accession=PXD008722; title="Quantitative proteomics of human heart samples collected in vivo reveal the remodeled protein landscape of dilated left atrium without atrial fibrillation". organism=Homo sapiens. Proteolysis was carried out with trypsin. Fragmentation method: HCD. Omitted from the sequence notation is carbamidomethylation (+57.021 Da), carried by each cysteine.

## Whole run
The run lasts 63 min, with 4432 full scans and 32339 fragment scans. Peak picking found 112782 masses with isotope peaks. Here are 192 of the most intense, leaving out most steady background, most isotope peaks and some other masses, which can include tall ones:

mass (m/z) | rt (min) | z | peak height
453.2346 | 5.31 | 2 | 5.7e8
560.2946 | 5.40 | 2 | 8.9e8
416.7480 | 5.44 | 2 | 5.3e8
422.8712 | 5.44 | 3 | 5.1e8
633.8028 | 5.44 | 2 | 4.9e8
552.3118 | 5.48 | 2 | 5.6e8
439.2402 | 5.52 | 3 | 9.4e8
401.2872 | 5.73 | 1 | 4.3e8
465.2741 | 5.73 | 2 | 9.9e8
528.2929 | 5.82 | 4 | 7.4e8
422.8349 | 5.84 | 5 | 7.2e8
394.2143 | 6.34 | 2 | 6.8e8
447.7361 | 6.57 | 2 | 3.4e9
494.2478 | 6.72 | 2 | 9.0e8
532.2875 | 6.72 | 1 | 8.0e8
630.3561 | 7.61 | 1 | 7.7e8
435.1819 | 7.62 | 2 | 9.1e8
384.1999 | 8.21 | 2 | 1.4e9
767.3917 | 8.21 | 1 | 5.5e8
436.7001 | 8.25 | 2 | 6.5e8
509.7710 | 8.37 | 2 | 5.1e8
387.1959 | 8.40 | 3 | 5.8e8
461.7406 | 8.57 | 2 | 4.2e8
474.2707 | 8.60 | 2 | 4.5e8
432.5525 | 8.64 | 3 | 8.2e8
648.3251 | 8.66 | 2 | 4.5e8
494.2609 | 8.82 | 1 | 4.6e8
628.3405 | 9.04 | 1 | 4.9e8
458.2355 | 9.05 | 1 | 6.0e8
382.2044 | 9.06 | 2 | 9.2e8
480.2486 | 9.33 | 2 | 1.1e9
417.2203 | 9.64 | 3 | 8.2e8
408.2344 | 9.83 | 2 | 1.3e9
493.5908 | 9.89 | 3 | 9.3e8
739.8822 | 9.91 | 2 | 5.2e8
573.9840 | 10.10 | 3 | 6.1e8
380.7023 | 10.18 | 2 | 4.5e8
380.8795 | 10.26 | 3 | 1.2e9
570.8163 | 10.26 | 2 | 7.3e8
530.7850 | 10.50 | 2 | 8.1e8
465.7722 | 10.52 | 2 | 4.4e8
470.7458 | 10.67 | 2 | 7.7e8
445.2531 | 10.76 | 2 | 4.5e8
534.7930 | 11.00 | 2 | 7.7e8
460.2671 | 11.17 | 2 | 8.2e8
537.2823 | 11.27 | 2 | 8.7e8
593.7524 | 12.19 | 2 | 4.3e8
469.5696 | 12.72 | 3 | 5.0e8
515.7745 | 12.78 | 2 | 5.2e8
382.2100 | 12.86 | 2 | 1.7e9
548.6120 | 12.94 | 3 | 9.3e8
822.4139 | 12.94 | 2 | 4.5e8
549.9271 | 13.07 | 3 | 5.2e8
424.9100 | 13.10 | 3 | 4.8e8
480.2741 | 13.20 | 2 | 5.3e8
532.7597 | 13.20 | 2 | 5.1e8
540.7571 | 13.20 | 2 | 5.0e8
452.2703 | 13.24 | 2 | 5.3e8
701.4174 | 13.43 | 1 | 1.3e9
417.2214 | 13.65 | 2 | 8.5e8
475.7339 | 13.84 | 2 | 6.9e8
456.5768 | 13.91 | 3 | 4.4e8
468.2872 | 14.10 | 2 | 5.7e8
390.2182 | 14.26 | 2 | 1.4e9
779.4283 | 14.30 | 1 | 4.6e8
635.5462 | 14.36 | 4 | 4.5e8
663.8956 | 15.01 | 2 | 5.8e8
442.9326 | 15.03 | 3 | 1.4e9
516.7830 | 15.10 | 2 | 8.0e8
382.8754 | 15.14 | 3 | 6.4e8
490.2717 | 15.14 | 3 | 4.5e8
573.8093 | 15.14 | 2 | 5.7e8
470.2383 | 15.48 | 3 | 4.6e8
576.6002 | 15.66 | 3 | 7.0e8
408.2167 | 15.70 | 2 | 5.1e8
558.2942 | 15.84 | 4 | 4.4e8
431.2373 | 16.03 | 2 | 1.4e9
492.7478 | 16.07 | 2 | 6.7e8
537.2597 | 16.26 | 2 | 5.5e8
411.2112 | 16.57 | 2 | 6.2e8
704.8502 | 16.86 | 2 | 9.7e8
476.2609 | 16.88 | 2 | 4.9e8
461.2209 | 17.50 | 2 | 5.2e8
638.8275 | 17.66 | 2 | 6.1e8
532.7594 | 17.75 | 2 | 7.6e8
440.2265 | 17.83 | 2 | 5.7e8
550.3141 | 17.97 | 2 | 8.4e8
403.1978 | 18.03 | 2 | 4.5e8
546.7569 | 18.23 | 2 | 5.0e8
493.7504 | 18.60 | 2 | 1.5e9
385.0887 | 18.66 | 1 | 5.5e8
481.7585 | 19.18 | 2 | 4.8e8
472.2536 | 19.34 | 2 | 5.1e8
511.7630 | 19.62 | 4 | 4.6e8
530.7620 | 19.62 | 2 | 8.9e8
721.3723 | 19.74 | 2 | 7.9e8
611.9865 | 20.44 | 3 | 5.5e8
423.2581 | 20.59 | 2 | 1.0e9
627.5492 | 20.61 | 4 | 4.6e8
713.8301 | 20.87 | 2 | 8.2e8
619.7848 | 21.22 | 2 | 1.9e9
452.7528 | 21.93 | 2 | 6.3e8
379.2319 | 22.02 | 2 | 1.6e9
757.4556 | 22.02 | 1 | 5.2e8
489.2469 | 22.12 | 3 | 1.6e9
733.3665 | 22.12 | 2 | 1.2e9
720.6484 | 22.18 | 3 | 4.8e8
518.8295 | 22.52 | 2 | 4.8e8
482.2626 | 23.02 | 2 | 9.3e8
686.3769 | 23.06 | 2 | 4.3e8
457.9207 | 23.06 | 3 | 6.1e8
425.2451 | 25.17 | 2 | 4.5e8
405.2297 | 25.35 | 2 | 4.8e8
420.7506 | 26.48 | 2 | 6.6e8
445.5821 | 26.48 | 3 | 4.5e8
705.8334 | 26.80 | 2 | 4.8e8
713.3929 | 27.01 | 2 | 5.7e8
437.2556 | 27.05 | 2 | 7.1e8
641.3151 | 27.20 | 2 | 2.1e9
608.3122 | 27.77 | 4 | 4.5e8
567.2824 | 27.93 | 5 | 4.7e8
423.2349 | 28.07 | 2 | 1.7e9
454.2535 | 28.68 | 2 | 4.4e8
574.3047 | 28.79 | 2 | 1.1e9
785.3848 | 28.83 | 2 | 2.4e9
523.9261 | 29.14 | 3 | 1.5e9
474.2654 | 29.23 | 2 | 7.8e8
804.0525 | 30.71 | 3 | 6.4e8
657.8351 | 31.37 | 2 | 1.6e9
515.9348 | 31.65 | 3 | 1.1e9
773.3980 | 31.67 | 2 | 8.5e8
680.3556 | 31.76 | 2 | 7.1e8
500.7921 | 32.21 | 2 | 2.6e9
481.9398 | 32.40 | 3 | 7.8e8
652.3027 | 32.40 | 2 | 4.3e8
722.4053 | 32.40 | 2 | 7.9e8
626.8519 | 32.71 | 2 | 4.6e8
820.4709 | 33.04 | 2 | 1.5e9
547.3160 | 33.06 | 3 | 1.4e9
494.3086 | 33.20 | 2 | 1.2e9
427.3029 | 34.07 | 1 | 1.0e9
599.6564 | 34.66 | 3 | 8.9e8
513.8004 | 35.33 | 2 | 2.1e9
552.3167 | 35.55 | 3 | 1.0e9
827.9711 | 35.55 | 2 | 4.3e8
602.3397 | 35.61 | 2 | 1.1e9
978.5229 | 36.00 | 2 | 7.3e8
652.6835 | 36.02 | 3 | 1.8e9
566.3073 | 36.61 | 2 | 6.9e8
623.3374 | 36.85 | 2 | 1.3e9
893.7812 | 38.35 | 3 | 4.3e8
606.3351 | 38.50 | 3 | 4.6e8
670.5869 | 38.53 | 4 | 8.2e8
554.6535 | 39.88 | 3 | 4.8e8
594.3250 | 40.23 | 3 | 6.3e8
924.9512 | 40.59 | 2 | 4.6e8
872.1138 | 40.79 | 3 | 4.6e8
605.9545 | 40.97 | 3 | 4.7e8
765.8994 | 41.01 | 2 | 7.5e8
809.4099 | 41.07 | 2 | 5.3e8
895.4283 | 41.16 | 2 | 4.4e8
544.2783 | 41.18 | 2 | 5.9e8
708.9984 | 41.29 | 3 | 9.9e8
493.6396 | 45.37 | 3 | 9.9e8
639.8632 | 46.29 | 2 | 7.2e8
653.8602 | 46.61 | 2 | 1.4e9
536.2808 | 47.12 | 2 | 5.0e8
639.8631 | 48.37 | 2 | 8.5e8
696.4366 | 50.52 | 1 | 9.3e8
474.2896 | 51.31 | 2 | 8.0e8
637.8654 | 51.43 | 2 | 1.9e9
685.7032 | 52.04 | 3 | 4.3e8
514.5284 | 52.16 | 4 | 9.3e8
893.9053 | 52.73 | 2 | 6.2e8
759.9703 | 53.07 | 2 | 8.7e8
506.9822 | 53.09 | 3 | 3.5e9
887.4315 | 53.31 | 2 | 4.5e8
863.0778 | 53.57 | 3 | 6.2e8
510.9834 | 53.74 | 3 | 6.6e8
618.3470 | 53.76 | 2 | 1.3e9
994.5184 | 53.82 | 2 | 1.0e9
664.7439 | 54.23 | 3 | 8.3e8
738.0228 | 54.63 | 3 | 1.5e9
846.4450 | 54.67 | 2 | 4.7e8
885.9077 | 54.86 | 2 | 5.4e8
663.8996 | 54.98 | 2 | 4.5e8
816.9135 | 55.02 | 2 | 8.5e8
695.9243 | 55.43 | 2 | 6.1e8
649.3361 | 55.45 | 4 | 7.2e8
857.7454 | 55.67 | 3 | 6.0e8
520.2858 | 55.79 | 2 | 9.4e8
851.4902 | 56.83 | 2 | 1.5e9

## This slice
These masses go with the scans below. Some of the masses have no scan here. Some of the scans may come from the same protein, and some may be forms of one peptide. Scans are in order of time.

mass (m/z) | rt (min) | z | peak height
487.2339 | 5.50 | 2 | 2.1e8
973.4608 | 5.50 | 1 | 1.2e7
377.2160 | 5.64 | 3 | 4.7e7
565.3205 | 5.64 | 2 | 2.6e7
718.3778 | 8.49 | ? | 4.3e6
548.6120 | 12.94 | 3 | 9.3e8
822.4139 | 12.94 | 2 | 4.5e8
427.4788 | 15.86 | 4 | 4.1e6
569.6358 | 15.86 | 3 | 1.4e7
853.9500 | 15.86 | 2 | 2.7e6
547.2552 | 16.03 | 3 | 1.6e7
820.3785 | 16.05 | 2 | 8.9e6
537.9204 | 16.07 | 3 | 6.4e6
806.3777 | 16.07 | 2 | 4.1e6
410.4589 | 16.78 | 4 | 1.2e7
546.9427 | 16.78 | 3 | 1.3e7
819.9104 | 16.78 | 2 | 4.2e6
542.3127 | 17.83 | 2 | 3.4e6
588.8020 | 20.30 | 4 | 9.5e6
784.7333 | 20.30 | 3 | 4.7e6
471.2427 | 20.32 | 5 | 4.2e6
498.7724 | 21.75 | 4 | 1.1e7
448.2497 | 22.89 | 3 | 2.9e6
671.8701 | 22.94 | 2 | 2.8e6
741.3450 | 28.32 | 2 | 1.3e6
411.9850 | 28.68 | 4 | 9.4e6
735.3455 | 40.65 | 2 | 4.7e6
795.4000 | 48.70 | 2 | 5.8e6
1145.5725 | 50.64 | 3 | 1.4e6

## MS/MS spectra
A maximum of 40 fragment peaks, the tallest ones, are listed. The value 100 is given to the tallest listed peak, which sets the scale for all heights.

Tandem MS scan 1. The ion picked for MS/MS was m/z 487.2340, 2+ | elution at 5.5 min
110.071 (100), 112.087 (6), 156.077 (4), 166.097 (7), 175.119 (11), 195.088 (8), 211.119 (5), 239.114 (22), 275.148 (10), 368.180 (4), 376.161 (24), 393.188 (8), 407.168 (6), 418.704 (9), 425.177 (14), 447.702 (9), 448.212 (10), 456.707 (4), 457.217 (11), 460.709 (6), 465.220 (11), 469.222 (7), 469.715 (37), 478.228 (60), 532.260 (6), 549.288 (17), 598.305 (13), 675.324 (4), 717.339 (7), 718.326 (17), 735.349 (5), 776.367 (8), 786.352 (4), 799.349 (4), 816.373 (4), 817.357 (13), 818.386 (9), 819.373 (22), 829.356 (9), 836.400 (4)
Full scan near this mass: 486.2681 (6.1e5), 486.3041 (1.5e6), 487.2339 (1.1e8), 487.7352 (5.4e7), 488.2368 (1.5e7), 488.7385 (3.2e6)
Putative peptide: HTADRW[Dioxidation]R
Assignment confidence: probable
Could also be: n/a
Explained peaks:
110.071: imm H
478.228: prec-H2O^2
376.161: y2-NH3
819.373: y6-NH3
239.114: b2
718.326: y5-NH3
549.288: y3
425.177: b4
175.119: y1
818.386: y6-H2O
418.704: y6^2
393.188: y2
717.339: y5-H2O
532.260: y3-NH3
112.087: imm R-NH3
407.168: b4-H2O
735.349: y5
211.119: a2
836.400: y6
799.349: b6
368.180: y5^2

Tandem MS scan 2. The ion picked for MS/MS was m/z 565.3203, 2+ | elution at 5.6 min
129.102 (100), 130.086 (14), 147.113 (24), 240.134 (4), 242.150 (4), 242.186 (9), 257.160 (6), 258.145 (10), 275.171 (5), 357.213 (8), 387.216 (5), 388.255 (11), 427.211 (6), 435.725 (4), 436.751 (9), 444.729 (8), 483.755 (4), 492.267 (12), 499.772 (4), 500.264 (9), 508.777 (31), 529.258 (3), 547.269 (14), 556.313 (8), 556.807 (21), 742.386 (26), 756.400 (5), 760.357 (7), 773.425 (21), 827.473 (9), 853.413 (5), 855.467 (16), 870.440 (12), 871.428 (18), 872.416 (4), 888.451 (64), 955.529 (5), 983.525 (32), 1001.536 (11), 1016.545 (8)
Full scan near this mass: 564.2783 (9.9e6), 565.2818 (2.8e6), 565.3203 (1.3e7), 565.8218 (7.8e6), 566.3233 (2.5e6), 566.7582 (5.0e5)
Putative peptide: LKDNRDLQK
Assignment confidence: secure
Could also be: n/a
Explained peaks:
129.102: y1-H2O
888.451: y7
983.525: b8
508.777: y8^2
742.386: b6
147.113: y1
773.425: y6
556.807: prec-NH3^2
871.428: y7-NH3
855.467: b7
130.086: y1-NH3
870.440: y7-H2O
492.267: b8^2
388.255: y3
258.145: y2-NH3
500.264: y8-NH3^2
827.473: a7
242.186: b2
556.313: prec-H2O^2
444.729: y7^2
357.213: b3
1016.545: y8
257.160: y2-H2O
275.171: y2
756.400: y6-NH3
387.216: y6^2
955.529: a8
499.772: y8-H2O^2
435.725: y7-H2O^2
242.150: internal LQ
483.755: b8-NH3^2

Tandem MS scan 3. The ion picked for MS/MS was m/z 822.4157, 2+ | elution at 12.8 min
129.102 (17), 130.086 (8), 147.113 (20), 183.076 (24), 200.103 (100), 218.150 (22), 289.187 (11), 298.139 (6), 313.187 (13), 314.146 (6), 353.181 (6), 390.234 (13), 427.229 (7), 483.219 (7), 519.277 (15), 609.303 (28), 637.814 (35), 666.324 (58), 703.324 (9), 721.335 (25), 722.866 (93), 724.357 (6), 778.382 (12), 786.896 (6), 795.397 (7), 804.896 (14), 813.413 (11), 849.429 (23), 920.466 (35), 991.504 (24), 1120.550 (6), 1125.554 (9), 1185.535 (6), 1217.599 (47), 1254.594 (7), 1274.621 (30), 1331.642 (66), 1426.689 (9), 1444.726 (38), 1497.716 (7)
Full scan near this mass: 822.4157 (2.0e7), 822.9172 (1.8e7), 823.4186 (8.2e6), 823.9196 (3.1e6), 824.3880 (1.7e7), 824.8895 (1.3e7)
Putative peptide: AQLGGPEAAKSDETAAK
Assignment confidence: secure
Could also be: n/a
Explained peaks:
200.103: b2
722.866: y15^2
1331.642: y14
666.324: y14^2
1217.599: y12
1444.726: y15
637.814: y13^2
920.466: y9
1274.621: y13
609.303: y12^2
721.335: y7
991.504: y10
183.076: b2-NH3
849.429: y8
218.150: y2
147.113: y1
129.102: y1-H2O
519.277: y5
313.187: b3
390.234: y4
813.413: prec-H2O^2
289.187: y3
1125.554: b12
1426.689: b15
703.324: y7-H2O
130.086: y1-NH3
1254.594: b13
427.229: b5
795.397: b9
1497.716: b16
298.139: internal PEA
1120.550: y11
724.357: b8
353.181: b4-NH3
786.896: y16^2

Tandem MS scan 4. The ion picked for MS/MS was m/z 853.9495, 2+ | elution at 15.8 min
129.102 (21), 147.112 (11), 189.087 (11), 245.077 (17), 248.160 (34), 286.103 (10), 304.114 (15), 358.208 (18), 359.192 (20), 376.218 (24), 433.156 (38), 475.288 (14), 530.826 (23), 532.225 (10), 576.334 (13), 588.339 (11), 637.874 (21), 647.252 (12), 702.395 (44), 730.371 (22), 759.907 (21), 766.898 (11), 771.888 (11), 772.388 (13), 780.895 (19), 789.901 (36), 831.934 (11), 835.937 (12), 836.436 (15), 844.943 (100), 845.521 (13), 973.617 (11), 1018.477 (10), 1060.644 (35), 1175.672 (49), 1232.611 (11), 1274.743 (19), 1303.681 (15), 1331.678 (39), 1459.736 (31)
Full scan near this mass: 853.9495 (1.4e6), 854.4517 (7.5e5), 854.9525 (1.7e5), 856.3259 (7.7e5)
Putative peptide: STDEVDSKRLTVQTK
Assignment confidence: secure
Could also be: n/a
Explained peaks:
844.943: prec-H2O^2
1175.672: y10
702.395: y12^2
1331.678: b12
433.156: b4
1060.644: y9
248.160: y2
1459.736: b13
376.218: y3
530.826: y9^2
730.371: b13^2
637.874: y11^2
759.907: y13^2
129.102: y1-H2O
359.192: y3-NH3
780.895: b14^2
1274.743: y11
358.208: y3-H2O
245.077: internal DE
304.114: b3
1303.681: a12
475.288: y4
772.388: b14-NH3^2
845.521: y7
576.334: y5
647.252: b6
771.888: b14-H2O^2
189.087: b2
147.112: y1
1232.611: b11
973.617: y8
588.339: y10^2
532.225: b5
286.103: b3-H2O
1018.477: b9

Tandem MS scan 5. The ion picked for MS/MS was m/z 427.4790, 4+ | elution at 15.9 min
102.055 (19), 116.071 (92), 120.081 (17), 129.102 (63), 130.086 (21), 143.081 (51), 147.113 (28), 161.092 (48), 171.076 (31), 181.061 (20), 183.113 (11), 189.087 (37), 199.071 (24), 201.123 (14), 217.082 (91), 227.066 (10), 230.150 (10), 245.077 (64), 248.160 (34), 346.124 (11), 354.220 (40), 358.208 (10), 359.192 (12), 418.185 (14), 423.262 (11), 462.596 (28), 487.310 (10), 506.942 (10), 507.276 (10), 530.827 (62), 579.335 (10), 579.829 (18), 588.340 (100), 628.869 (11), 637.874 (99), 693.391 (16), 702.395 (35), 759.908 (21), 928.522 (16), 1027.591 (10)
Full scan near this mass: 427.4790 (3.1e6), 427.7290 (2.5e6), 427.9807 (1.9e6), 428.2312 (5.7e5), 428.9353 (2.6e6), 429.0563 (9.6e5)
The same neutral mass as scan 4, at another charge and at about the same time. The peaks in common include scan 4's b2, y1, y2, y9^2, y10^2, y11^2, y12^2 and y13^2.
Putative peptide: STDEVDSKRLTVQTK
Assignment confidence: secure
Could also be: n/a
Explained peaks:
588.340: y10^2
637.874: y11^2
116.071: y2-NH3^2
217.082: internal TD
245.077: internal DE
129.102: y1-H2O
530.827: y9^2
161.092: a2
354.220: y9^3
189.087: b2
702.395: y12^2
248.160: y2
171.076: b2-H2O
147.113: y1
199.071: internal TD-H2O
759.908: y13^2
130.086: y1-NH3
102.055: imm E
579.829: y10-NH3^2
693.391: y12-H2O^2
201.123: internal TV
359.192: y3-NH3
346.124: internal TDE
183.113: internal TV-H2O
628.869: y11-H2O^2
423.262: y7^2
579.335: y10-H2O^2
227.066: internal DE-H2O
507.276: y13^3+i
487.310: y8^2
230.150: y2-H2O
506.942: y13^3
358.208: y3-H2O

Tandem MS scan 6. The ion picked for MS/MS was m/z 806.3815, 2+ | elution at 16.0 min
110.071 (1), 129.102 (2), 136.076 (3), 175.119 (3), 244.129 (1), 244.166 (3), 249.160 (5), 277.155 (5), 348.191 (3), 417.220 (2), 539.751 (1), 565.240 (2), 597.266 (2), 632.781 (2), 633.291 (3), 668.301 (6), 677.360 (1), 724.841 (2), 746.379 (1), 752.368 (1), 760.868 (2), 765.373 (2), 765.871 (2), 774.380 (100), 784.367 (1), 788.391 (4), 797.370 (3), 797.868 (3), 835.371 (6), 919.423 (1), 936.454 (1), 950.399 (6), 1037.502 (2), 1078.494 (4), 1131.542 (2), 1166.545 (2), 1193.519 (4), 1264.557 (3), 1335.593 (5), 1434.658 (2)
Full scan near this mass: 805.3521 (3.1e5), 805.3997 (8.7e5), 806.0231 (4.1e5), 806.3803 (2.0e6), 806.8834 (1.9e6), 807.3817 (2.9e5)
Putative peptide: YLAADKDGNVTCER
Assignment confidence: probable
Could also be: n/a
Explained peaks:
950.399: y8
668.301: y12^2
835.371: y7
249.160: a2
277.155: b2
1335.593: y12
1193.519: y10
1078.494: y9
797.868: prec-NH3^2
136.076: imm Y
175.119: y1
797.370: prec-H2O^2
348.191: b3
1264.557: y11
724.841: y13^2
632.781: y11^2
565.240: y4
597.266: y10^2
539.751: y9^2

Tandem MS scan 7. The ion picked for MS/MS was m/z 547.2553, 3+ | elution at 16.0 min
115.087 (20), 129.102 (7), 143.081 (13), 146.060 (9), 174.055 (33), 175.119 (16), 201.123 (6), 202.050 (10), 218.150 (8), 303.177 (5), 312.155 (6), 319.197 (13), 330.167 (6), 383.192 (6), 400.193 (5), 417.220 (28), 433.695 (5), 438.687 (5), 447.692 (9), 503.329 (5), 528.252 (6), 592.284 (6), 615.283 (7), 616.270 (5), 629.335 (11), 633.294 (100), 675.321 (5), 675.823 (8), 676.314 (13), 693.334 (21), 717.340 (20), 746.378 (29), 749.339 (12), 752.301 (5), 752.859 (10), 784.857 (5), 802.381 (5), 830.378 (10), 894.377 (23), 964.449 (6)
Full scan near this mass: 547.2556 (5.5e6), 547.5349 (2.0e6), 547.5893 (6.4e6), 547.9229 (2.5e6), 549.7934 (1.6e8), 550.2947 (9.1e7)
Putative peptide: AAM[Oxidation]RETW[Dioxidation]LSENQR
Assignment confidence: probable
Could also be: n/a
Explained peaks:
633.294: y5
746.378: y6
417.220: y3
894.377: b7
115.087: a2
717.340: y11-CH4SO^2
175.119: y1
676.314: b6
143.081: b2
749.339: y11^2
830.378: b7-CH4SO
752.859: y12-CH4SO^2
447.692: b7^2
675.823: y10^2
615.283: y5-H2O
528.252: y4-H2O
312.155: internal LSE-H2O
201.123: internal LS
330.167: internal LSE
964.449: y7
303.177: y2
784.857: y12^2
616.270: y5-NH3
400.193: y3-NH3
438.687: b7-H2O^2

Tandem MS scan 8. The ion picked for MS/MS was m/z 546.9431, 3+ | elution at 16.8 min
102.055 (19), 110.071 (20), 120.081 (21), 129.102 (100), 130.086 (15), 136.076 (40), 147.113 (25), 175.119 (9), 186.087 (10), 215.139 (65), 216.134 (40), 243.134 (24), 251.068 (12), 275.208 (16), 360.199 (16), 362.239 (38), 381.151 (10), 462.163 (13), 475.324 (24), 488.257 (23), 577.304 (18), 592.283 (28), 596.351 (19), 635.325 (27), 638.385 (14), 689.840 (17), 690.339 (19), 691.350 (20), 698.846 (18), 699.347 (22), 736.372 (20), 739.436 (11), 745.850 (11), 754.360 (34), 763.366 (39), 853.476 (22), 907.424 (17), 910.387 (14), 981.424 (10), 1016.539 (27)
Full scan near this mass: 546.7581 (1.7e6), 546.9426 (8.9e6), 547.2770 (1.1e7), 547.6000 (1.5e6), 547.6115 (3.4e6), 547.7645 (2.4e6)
Putative peptide: LEENHYNTYISKK
Assignment confidence: secure
Could also be: n/a
Explained peaks:
129.102: y1-H2O
215.139: a2
216.134: internal SK
136.076: imm Y
763.366: y12^2
362.239: y3
754.360: y12-H2O^2
1016.539: y8
147.113: y1
243.134: b2
475.324: y4
853.476: y7
699.347: y11^2+i
110.071: imm H
690.339: y11-NH3^2
102.055: imm E
698.846: y11^2
577.304: y9^2
689.840: y11-H2O^2
275.208: y2
130.086: y1-NH3
638.385: y5
739.436: y6
381.151: internal ENH

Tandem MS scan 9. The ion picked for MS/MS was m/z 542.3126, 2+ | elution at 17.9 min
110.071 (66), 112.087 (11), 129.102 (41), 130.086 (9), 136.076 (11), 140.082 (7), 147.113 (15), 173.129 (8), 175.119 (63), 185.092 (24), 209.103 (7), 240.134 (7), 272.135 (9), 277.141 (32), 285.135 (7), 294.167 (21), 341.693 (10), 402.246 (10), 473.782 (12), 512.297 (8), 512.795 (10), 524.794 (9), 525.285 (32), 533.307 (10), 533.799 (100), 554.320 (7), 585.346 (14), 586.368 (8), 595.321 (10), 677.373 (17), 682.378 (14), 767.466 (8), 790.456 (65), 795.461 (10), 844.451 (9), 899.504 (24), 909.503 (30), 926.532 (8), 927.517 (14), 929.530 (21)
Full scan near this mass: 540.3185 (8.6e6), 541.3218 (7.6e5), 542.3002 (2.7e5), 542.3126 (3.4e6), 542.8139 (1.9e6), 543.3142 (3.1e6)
Putative peptide: HRLFQLNR
Assignment confidence: secure
Could also be: n/a
Explained peaks:
533.799: prec-NH3^2
110.071: imm H
790.456: y6
175.119: y1
277.141: b2-NH3
909.503: b7
294.167: b2
929.530: y7-NH3
677.373: y5
682.378: b5
473.782: y7^2
112.087: imm R-NH3
341.693: b5^2
402.246: y3
533.307: prec-H2O^2
795.461: b6
272.135: y2-NH3
512.297: y4-H2O
767.466: a6
554.320: b4

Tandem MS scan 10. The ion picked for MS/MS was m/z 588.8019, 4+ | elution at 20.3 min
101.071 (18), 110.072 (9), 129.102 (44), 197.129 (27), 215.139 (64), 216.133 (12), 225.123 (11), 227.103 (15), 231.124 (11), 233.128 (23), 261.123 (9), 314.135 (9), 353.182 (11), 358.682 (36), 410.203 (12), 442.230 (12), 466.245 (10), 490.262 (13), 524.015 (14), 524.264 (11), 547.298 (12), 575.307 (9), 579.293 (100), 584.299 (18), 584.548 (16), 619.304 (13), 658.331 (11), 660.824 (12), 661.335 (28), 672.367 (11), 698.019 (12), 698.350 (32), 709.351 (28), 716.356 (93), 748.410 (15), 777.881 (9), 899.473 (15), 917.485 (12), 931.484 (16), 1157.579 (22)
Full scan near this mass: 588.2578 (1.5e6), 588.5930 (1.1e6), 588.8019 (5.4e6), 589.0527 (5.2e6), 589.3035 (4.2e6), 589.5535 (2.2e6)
Putative peptide: EIQGIEKHPYPESKPEEVSR
Assignment confidence: probable
Could also be: n/a
Explained peaks:
579.293: y10^2
716.356: y6
215.139: a2
358.682: y6^2
698.350: y6-H2O
661.335: y17^3
709.351: y12^2
233.128: internal PY-CO
1157.579: y10
584.299: prec-H2O^4
101.071: imm Q
584.548: prec-NH3^4
931.484: y8
227.103: internal PE
619.304: y5
490.262: y4
442.230: internal PESK
216.133: internal SK
660.824: y11^2
917.485: b8-H2O
410.203: b4-H2O
353.182: b3-H2O
225.123: b2-H2O
466.245: y8^2
777.881: y13^2
261.123: internal PY
110.072: imm H
314.135: internal PES

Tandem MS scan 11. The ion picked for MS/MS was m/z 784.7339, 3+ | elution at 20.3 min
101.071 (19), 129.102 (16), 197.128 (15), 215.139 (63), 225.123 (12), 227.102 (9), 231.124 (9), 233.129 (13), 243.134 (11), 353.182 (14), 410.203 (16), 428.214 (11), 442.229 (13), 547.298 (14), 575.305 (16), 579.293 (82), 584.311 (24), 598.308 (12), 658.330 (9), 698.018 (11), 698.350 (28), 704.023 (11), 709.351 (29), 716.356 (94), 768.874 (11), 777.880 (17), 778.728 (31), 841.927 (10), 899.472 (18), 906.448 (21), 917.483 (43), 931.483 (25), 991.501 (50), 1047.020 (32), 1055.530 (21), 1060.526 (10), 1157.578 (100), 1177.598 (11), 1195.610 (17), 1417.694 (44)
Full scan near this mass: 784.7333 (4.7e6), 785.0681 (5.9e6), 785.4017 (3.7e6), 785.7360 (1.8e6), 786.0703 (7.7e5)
The same neutral mass as scan 10, at another charge and at about the same time. Recurring here: that scan's y6, y8, y10, y10^2, y12^2 and y13^2.
Putative peptide: EIQGIEKHPYPESKPEEVSR
Assignment confidence: secure
Could also be: n/a
Explained peaks:
1157.578: y10
716.356: y6
579.293: y10^2
215.139: a2
991.501: y17^2
1417.694: y12
917.483: b8-H2O
1047.020: y18-NH3^2
778.728: prec-H2O^3
709.351: y12^2
698.350: y6-H2O
931.483: y8
1055.530: y18^2
906.448: y15^2
101.071: imm Q
1195.610: b10
777.880: y13^2
410.203: b4-H2O
353.182: b3-H2O
442.229: internal PESK
225.123: b2-H2O
598.308: b10^2
1177.598: b10-H2O
428.214: b4
768.874: y13-H2O^2
243.134: b2
704.023: y18^3
1060.526: y9
841.927: y14^2
227.102: internal PE

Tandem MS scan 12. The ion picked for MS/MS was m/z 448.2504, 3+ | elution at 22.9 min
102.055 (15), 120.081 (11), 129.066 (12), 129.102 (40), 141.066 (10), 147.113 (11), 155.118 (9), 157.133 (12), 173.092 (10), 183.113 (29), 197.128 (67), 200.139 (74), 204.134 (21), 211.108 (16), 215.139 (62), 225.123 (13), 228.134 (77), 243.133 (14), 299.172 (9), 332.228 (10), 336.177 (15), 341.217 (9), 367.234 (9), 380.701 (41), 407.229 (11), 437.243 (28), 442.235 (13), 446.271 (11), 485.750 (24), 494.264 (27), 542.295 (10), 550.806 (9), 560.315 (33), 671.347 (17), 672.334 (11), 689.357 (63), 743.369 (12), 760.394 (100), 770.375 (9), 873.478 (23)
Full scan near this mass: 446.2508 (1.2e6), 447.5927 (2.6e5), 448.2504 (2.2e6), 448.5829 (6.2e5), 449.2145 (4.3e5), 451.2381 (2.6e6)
Putative peptide: ELLNLAENNKGK
Assignment confidence: secure
Could also be: n/a
Explained peaks:
760.394: y7
228.134: internal LN
200.139: internal LN-CO
689.357: y6
215.139: a2
380.701: y7^2
129.102: y1-H2O
560.315: y5
437.243: y8^2
494.264: y9^2
485.750: y9-NH3^2
873.478: y8
204.134: y2
671.347: y6-H2O
102.055: a1
336.177: y6-H2O^2
243.133: b2
225.123: b2-H2O
743.369: y7-NH3
672.334: y6-NH3
147.113: y1
446.271: y4
542.295: y10-NH3^2
332.228: y3
341.217: internal LLN
550.806: y10^2
299.172: internal NLA

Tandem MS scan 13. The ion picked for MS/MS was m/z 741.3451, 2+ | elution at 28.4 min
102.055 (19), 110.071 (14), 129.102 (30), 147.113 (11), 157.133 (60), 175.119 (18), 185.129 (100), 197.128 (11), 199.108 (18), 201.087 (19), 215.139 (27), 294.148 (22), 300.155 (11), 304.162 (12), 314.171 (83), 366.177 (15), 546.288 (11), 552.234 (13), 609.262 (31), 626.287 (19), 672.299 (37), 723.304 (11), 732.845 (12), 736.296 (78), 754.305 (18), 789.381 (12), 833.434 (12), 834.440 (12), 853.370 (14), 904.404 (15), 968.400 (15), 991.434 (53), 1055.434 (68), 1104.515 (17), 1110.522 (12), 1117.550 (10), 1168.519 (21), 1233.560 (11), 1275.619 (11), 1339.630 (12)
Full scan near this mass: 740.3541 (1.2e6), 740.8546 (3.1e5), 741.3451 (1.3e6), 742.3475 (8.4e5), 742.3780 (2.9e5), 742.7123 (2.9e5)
Putative peptide: LAEISDVW[Oxidation]EEM[Oxidation]K
Assignment confidence: probable
Could also be: n/a
Explained peaks:
185.129: b2
314.171: b3
736.296: y5-H2O
1055.434: y8
157.133: a2
991.434: y8-CH4SO
129.102: y1-H2O
294.148: y2
1168.519: y9
201.087: internal AE
102.055: imm E
754.305: y5
1104.515: y9-CH4SO
904.404: y7-CH4SO
968.400: y7
853.370: y6
552.234: y4
789.381: y6-CH4SO
147.113: y1
1233.560: y10-CH4SO

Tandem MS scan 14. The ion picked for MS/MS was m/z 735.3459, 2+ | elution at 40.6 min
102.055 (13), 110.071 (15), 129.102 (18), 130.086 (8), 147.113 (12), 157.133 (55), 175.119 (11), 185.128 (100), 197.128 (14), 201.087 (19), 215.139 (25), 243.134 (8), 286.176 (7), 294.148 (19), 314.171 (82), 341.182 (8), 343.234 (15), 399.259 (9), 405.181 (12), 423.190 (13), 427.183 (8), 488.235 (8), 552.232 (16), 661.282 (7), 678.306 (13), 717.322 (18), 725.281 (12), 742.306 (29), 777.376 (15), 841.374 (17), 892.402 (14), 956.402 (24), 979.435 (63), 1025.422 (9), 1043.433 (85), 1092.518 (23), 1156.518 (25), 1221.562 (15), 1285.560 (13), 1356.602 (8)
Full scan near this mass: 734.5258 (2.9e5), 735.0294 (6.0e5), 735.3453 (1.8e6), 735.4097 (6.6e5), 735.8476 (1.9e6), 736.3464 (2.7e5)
Against scan 13, the neutral mass is about 12.00 Da lighter. The peaks in common include that scan's b2, b3, y1, y2 and y4. Moved by the same mass: that scan's y5 to 742.306, y6 to 841.374, y7 to 956.402, y8 to 1043.433, y9 to 1156.518.
Putative peptide: LAEISDVW[Trp->Kynurenin]EEM[Oxidation]K
Assignment confidence: probable
Could also be: n/a
Explained peaks:
185.128: b2
1043.433: y8
314.171: b3
979.435: y8-CH4SO
157.133: a2
742.306: y5
215.139: internal EI-CO
1156.518: y9
956.402: y7
1092.518: y9-CH4SO
294.148: y2
201.087: internal AE
129.102: y1-H2O
841.374: y6
552.232: y4
1221.562: y10-CH4SO
777.376: y6-CH4SO
892.402: y7-CH4SO
678.306: y5-CH4SO
1285.560: y10
102.055: imm E
423.190: y3
147.113: y1
405.181: y3-H2O
725.281: y5-NH3
1025.422: y8-H2O
130.086: y1-NH3
1356.602: y11
243.134: internal EI
488.235: y4-CH4SO
286.176: a3

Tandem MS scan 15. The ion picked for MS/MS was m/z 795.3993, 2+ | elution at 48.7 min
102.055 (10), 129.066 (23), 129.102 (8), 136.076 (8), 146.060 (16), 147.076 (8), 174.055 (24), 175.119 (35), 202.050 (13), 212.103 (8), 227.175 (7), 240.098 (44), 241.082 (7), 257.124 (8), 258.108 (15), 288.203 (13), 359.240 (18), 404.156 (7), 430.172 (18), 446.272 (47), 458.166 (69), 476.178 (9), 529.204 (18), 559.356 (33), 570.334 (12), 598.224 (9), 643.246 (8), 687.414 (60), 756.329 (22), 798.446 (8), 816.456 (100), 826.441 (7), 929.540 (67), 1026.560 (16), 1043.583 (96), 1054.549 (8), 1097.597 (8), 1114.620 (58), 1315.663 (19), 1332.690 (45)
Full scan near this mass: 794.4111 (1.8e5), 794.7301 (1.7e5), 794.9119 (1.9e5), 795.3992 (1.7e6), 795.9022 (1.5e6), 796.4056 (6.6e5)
Putative peptide: EQW[Dioxidation]ANLEQLSAIR
Assignment confidence: probable
Could also be: n/a
Explained peaks:
816.456: y7
1043.583: y9
458.166: b3-H2O
929.540: y8
687.414: y6
1114.620: y10
446.272: y4
1332.690: y11
240.098: b2-H2O
175.119: y1
559.356: y5
756.329: b6-H2O
1315.663: y11-NH3
529.204: b4-H2O
359.240: y3
1026.560: y9-NH3
258.108: b2
288.203: y2
102.055: a1
476.178: b3
1097.597: y10-NH3
798.446: y7-H2O
643.246: b5-H2O
404.156: internal W[Dioxidation]AN
241.082: b2-NH3

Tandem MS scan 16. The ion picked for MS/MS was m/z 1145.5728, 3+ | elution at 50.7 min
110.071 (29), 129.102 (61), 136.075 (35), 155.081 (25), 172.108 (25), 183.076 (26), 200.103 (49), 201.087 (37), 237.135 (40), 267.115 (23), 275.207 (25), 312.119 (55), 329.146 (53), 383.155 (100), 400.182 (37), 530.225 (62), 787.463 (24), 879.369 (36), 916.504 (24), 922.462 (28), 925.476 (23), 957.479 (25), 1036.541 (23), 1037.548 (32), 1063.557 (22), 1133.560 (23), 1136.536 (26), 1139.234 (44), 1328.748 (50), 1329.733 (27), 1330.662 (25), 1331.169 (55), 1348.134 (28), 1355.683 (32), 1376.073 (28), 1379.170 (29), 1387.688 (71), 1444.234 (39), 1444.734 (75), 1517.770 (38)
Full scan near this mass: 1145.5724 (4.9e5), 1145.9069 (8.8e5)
Putative peptide: QAEAFLNNQEYVLAHTEM[Oxidation]PTTLEGAEAAIKK via the M+1 peak
Assignment confidence: probable
Could also be: n/a
Explained peaks:
383.155: b4-NH3
1444.734: y26^2+i
1387.688: y25^2
530.225: b5-NH3
129.102: y1-H2O
312.119: b3-NH3
1331.169: y24^2+i
329.146: b3
1328.748: y13
200.103: b2
1139.234: prec-H2O^3
1444.234: y26^2
1517.770: y27^2
201.087: internal AE
400.182: b4
136.075: imm Y
1355.683: y25-CH4SO^2
110.071: imm H
1379.170: b25-H2O^2
183.076: b2-NH3
275.207: y2
172.108: a2
957.479: y18^2
1330.662: y24^2
916.504: y9
787.463: y8
1063.557: y20^2

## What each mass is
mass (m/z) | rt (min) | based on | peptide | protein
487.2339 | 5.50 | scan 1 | HTADRW[Dioxidation]R | HSPB1
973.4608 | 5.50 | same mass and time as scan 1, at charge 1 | HTADRW[Dioxidation]R | HSPB1
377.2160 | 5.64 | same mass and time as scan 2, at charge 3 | LKDNRDLQK | SPTBN1
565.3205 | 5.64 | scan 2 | LKDNRDLQK | SPTBN1
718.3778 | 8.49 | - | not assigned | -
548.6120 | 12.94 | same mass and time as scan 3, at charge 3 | AQLGGPEAAKSDETAAK | HSPB1
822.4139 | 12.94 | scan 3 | AQLGGPEAAKSDETAAK | HSPB1
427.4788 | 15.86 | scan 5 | STDEVDSKRLTVQTK | SPTBN1
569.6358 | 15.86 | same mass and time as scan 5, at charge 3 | STDEVDSKRLTVQTK | SPTBN1
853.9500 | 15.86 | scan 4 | STDEVDSKRLTVQTK | SPTBN1
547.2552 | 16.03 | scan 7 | AAM[Oxidation]RETW[Dioxidation]LSENQR | SPTBN1 (or a close relative)
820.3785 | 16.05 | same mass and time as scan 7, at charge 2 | AAM[Oxidation]RETW[Dioxidation]LSENQR | SPTBN1 (or a close relative)
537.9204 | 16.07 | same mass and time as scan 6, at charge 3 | YLAADKDGNVTCER | -
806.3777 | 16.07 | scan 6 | YLAADKDGNVTCER | -
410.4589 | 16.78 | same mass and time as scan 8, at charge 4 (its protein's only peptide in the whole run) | LEENHYNTYISKK | FGF1 (rests on one peptide)
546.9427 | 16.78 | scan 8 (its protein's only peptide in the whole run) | LEENHYNTYISKK | FGF1 (rests on one peptide)
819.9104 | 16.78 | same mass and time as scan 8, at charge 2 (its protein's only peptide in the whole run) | LEENHYNTYISKK | FGF1 (rests on one peptide)
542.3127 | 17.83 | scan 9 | HRLFQLNR | SPTBN1
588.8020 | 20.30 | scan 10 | EIQGIEKHPYPESKPEEVSR | PPP1R3A
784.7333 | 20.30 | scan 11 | EIQGIEKHPYPESKPEEVSR | PPP1R3A
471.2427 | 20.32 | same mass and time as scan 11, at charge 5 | EIQGIEKHPYPESKPEEVSR | PPP1R3A
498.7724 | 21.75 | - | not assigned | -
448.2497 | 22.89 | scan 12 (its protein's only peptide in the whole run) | ELLNLAENNKGK | TATDN1 (rests on one peptide)
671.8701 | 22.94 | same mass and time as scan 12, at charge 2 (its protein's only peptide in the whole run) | ELLNLAENNKGK | TATDN1 (rests on one peptide)
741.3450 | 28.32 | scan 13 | LAEISDVW[Oxidation]EEM[Oxidation]K | SPTBN1
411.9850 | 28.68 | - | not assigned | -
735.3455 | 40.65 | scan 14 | LAEISDVW[Trp->Kynurenin]EEM[Oxidation]K | SPTBN1
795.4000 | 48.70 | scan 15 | EQW[Dioxidation]ANLEQLSAIR | SPTBN1
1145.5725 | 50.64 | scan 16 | QAEAFLNNQEYVLAHTEM[Oxidation]PTTLEGAEAAIKK via the M+1 peak | SPTBN1

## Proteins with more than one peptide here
- Scans 1 and 3: 2 peptides of Heat shock protein beta-1 (HSPB1, P04792). These scans cover residues 90-96 and 189-205 of its 205 residues.
- Scans 2, 4, 5, 7, 9, 13, 14, 15 and 16: 7 peptides of Spectrin beta chain, non-erythrocytic 1 (SPTBN1, Q01082). These scans cover residues 431-443, 724-736, 1037-1048, 1180-1210, 1271-1279, 1452-1466 and 1698-1705 of its 2364 residues. 1 of the peptides could also come from a close relative.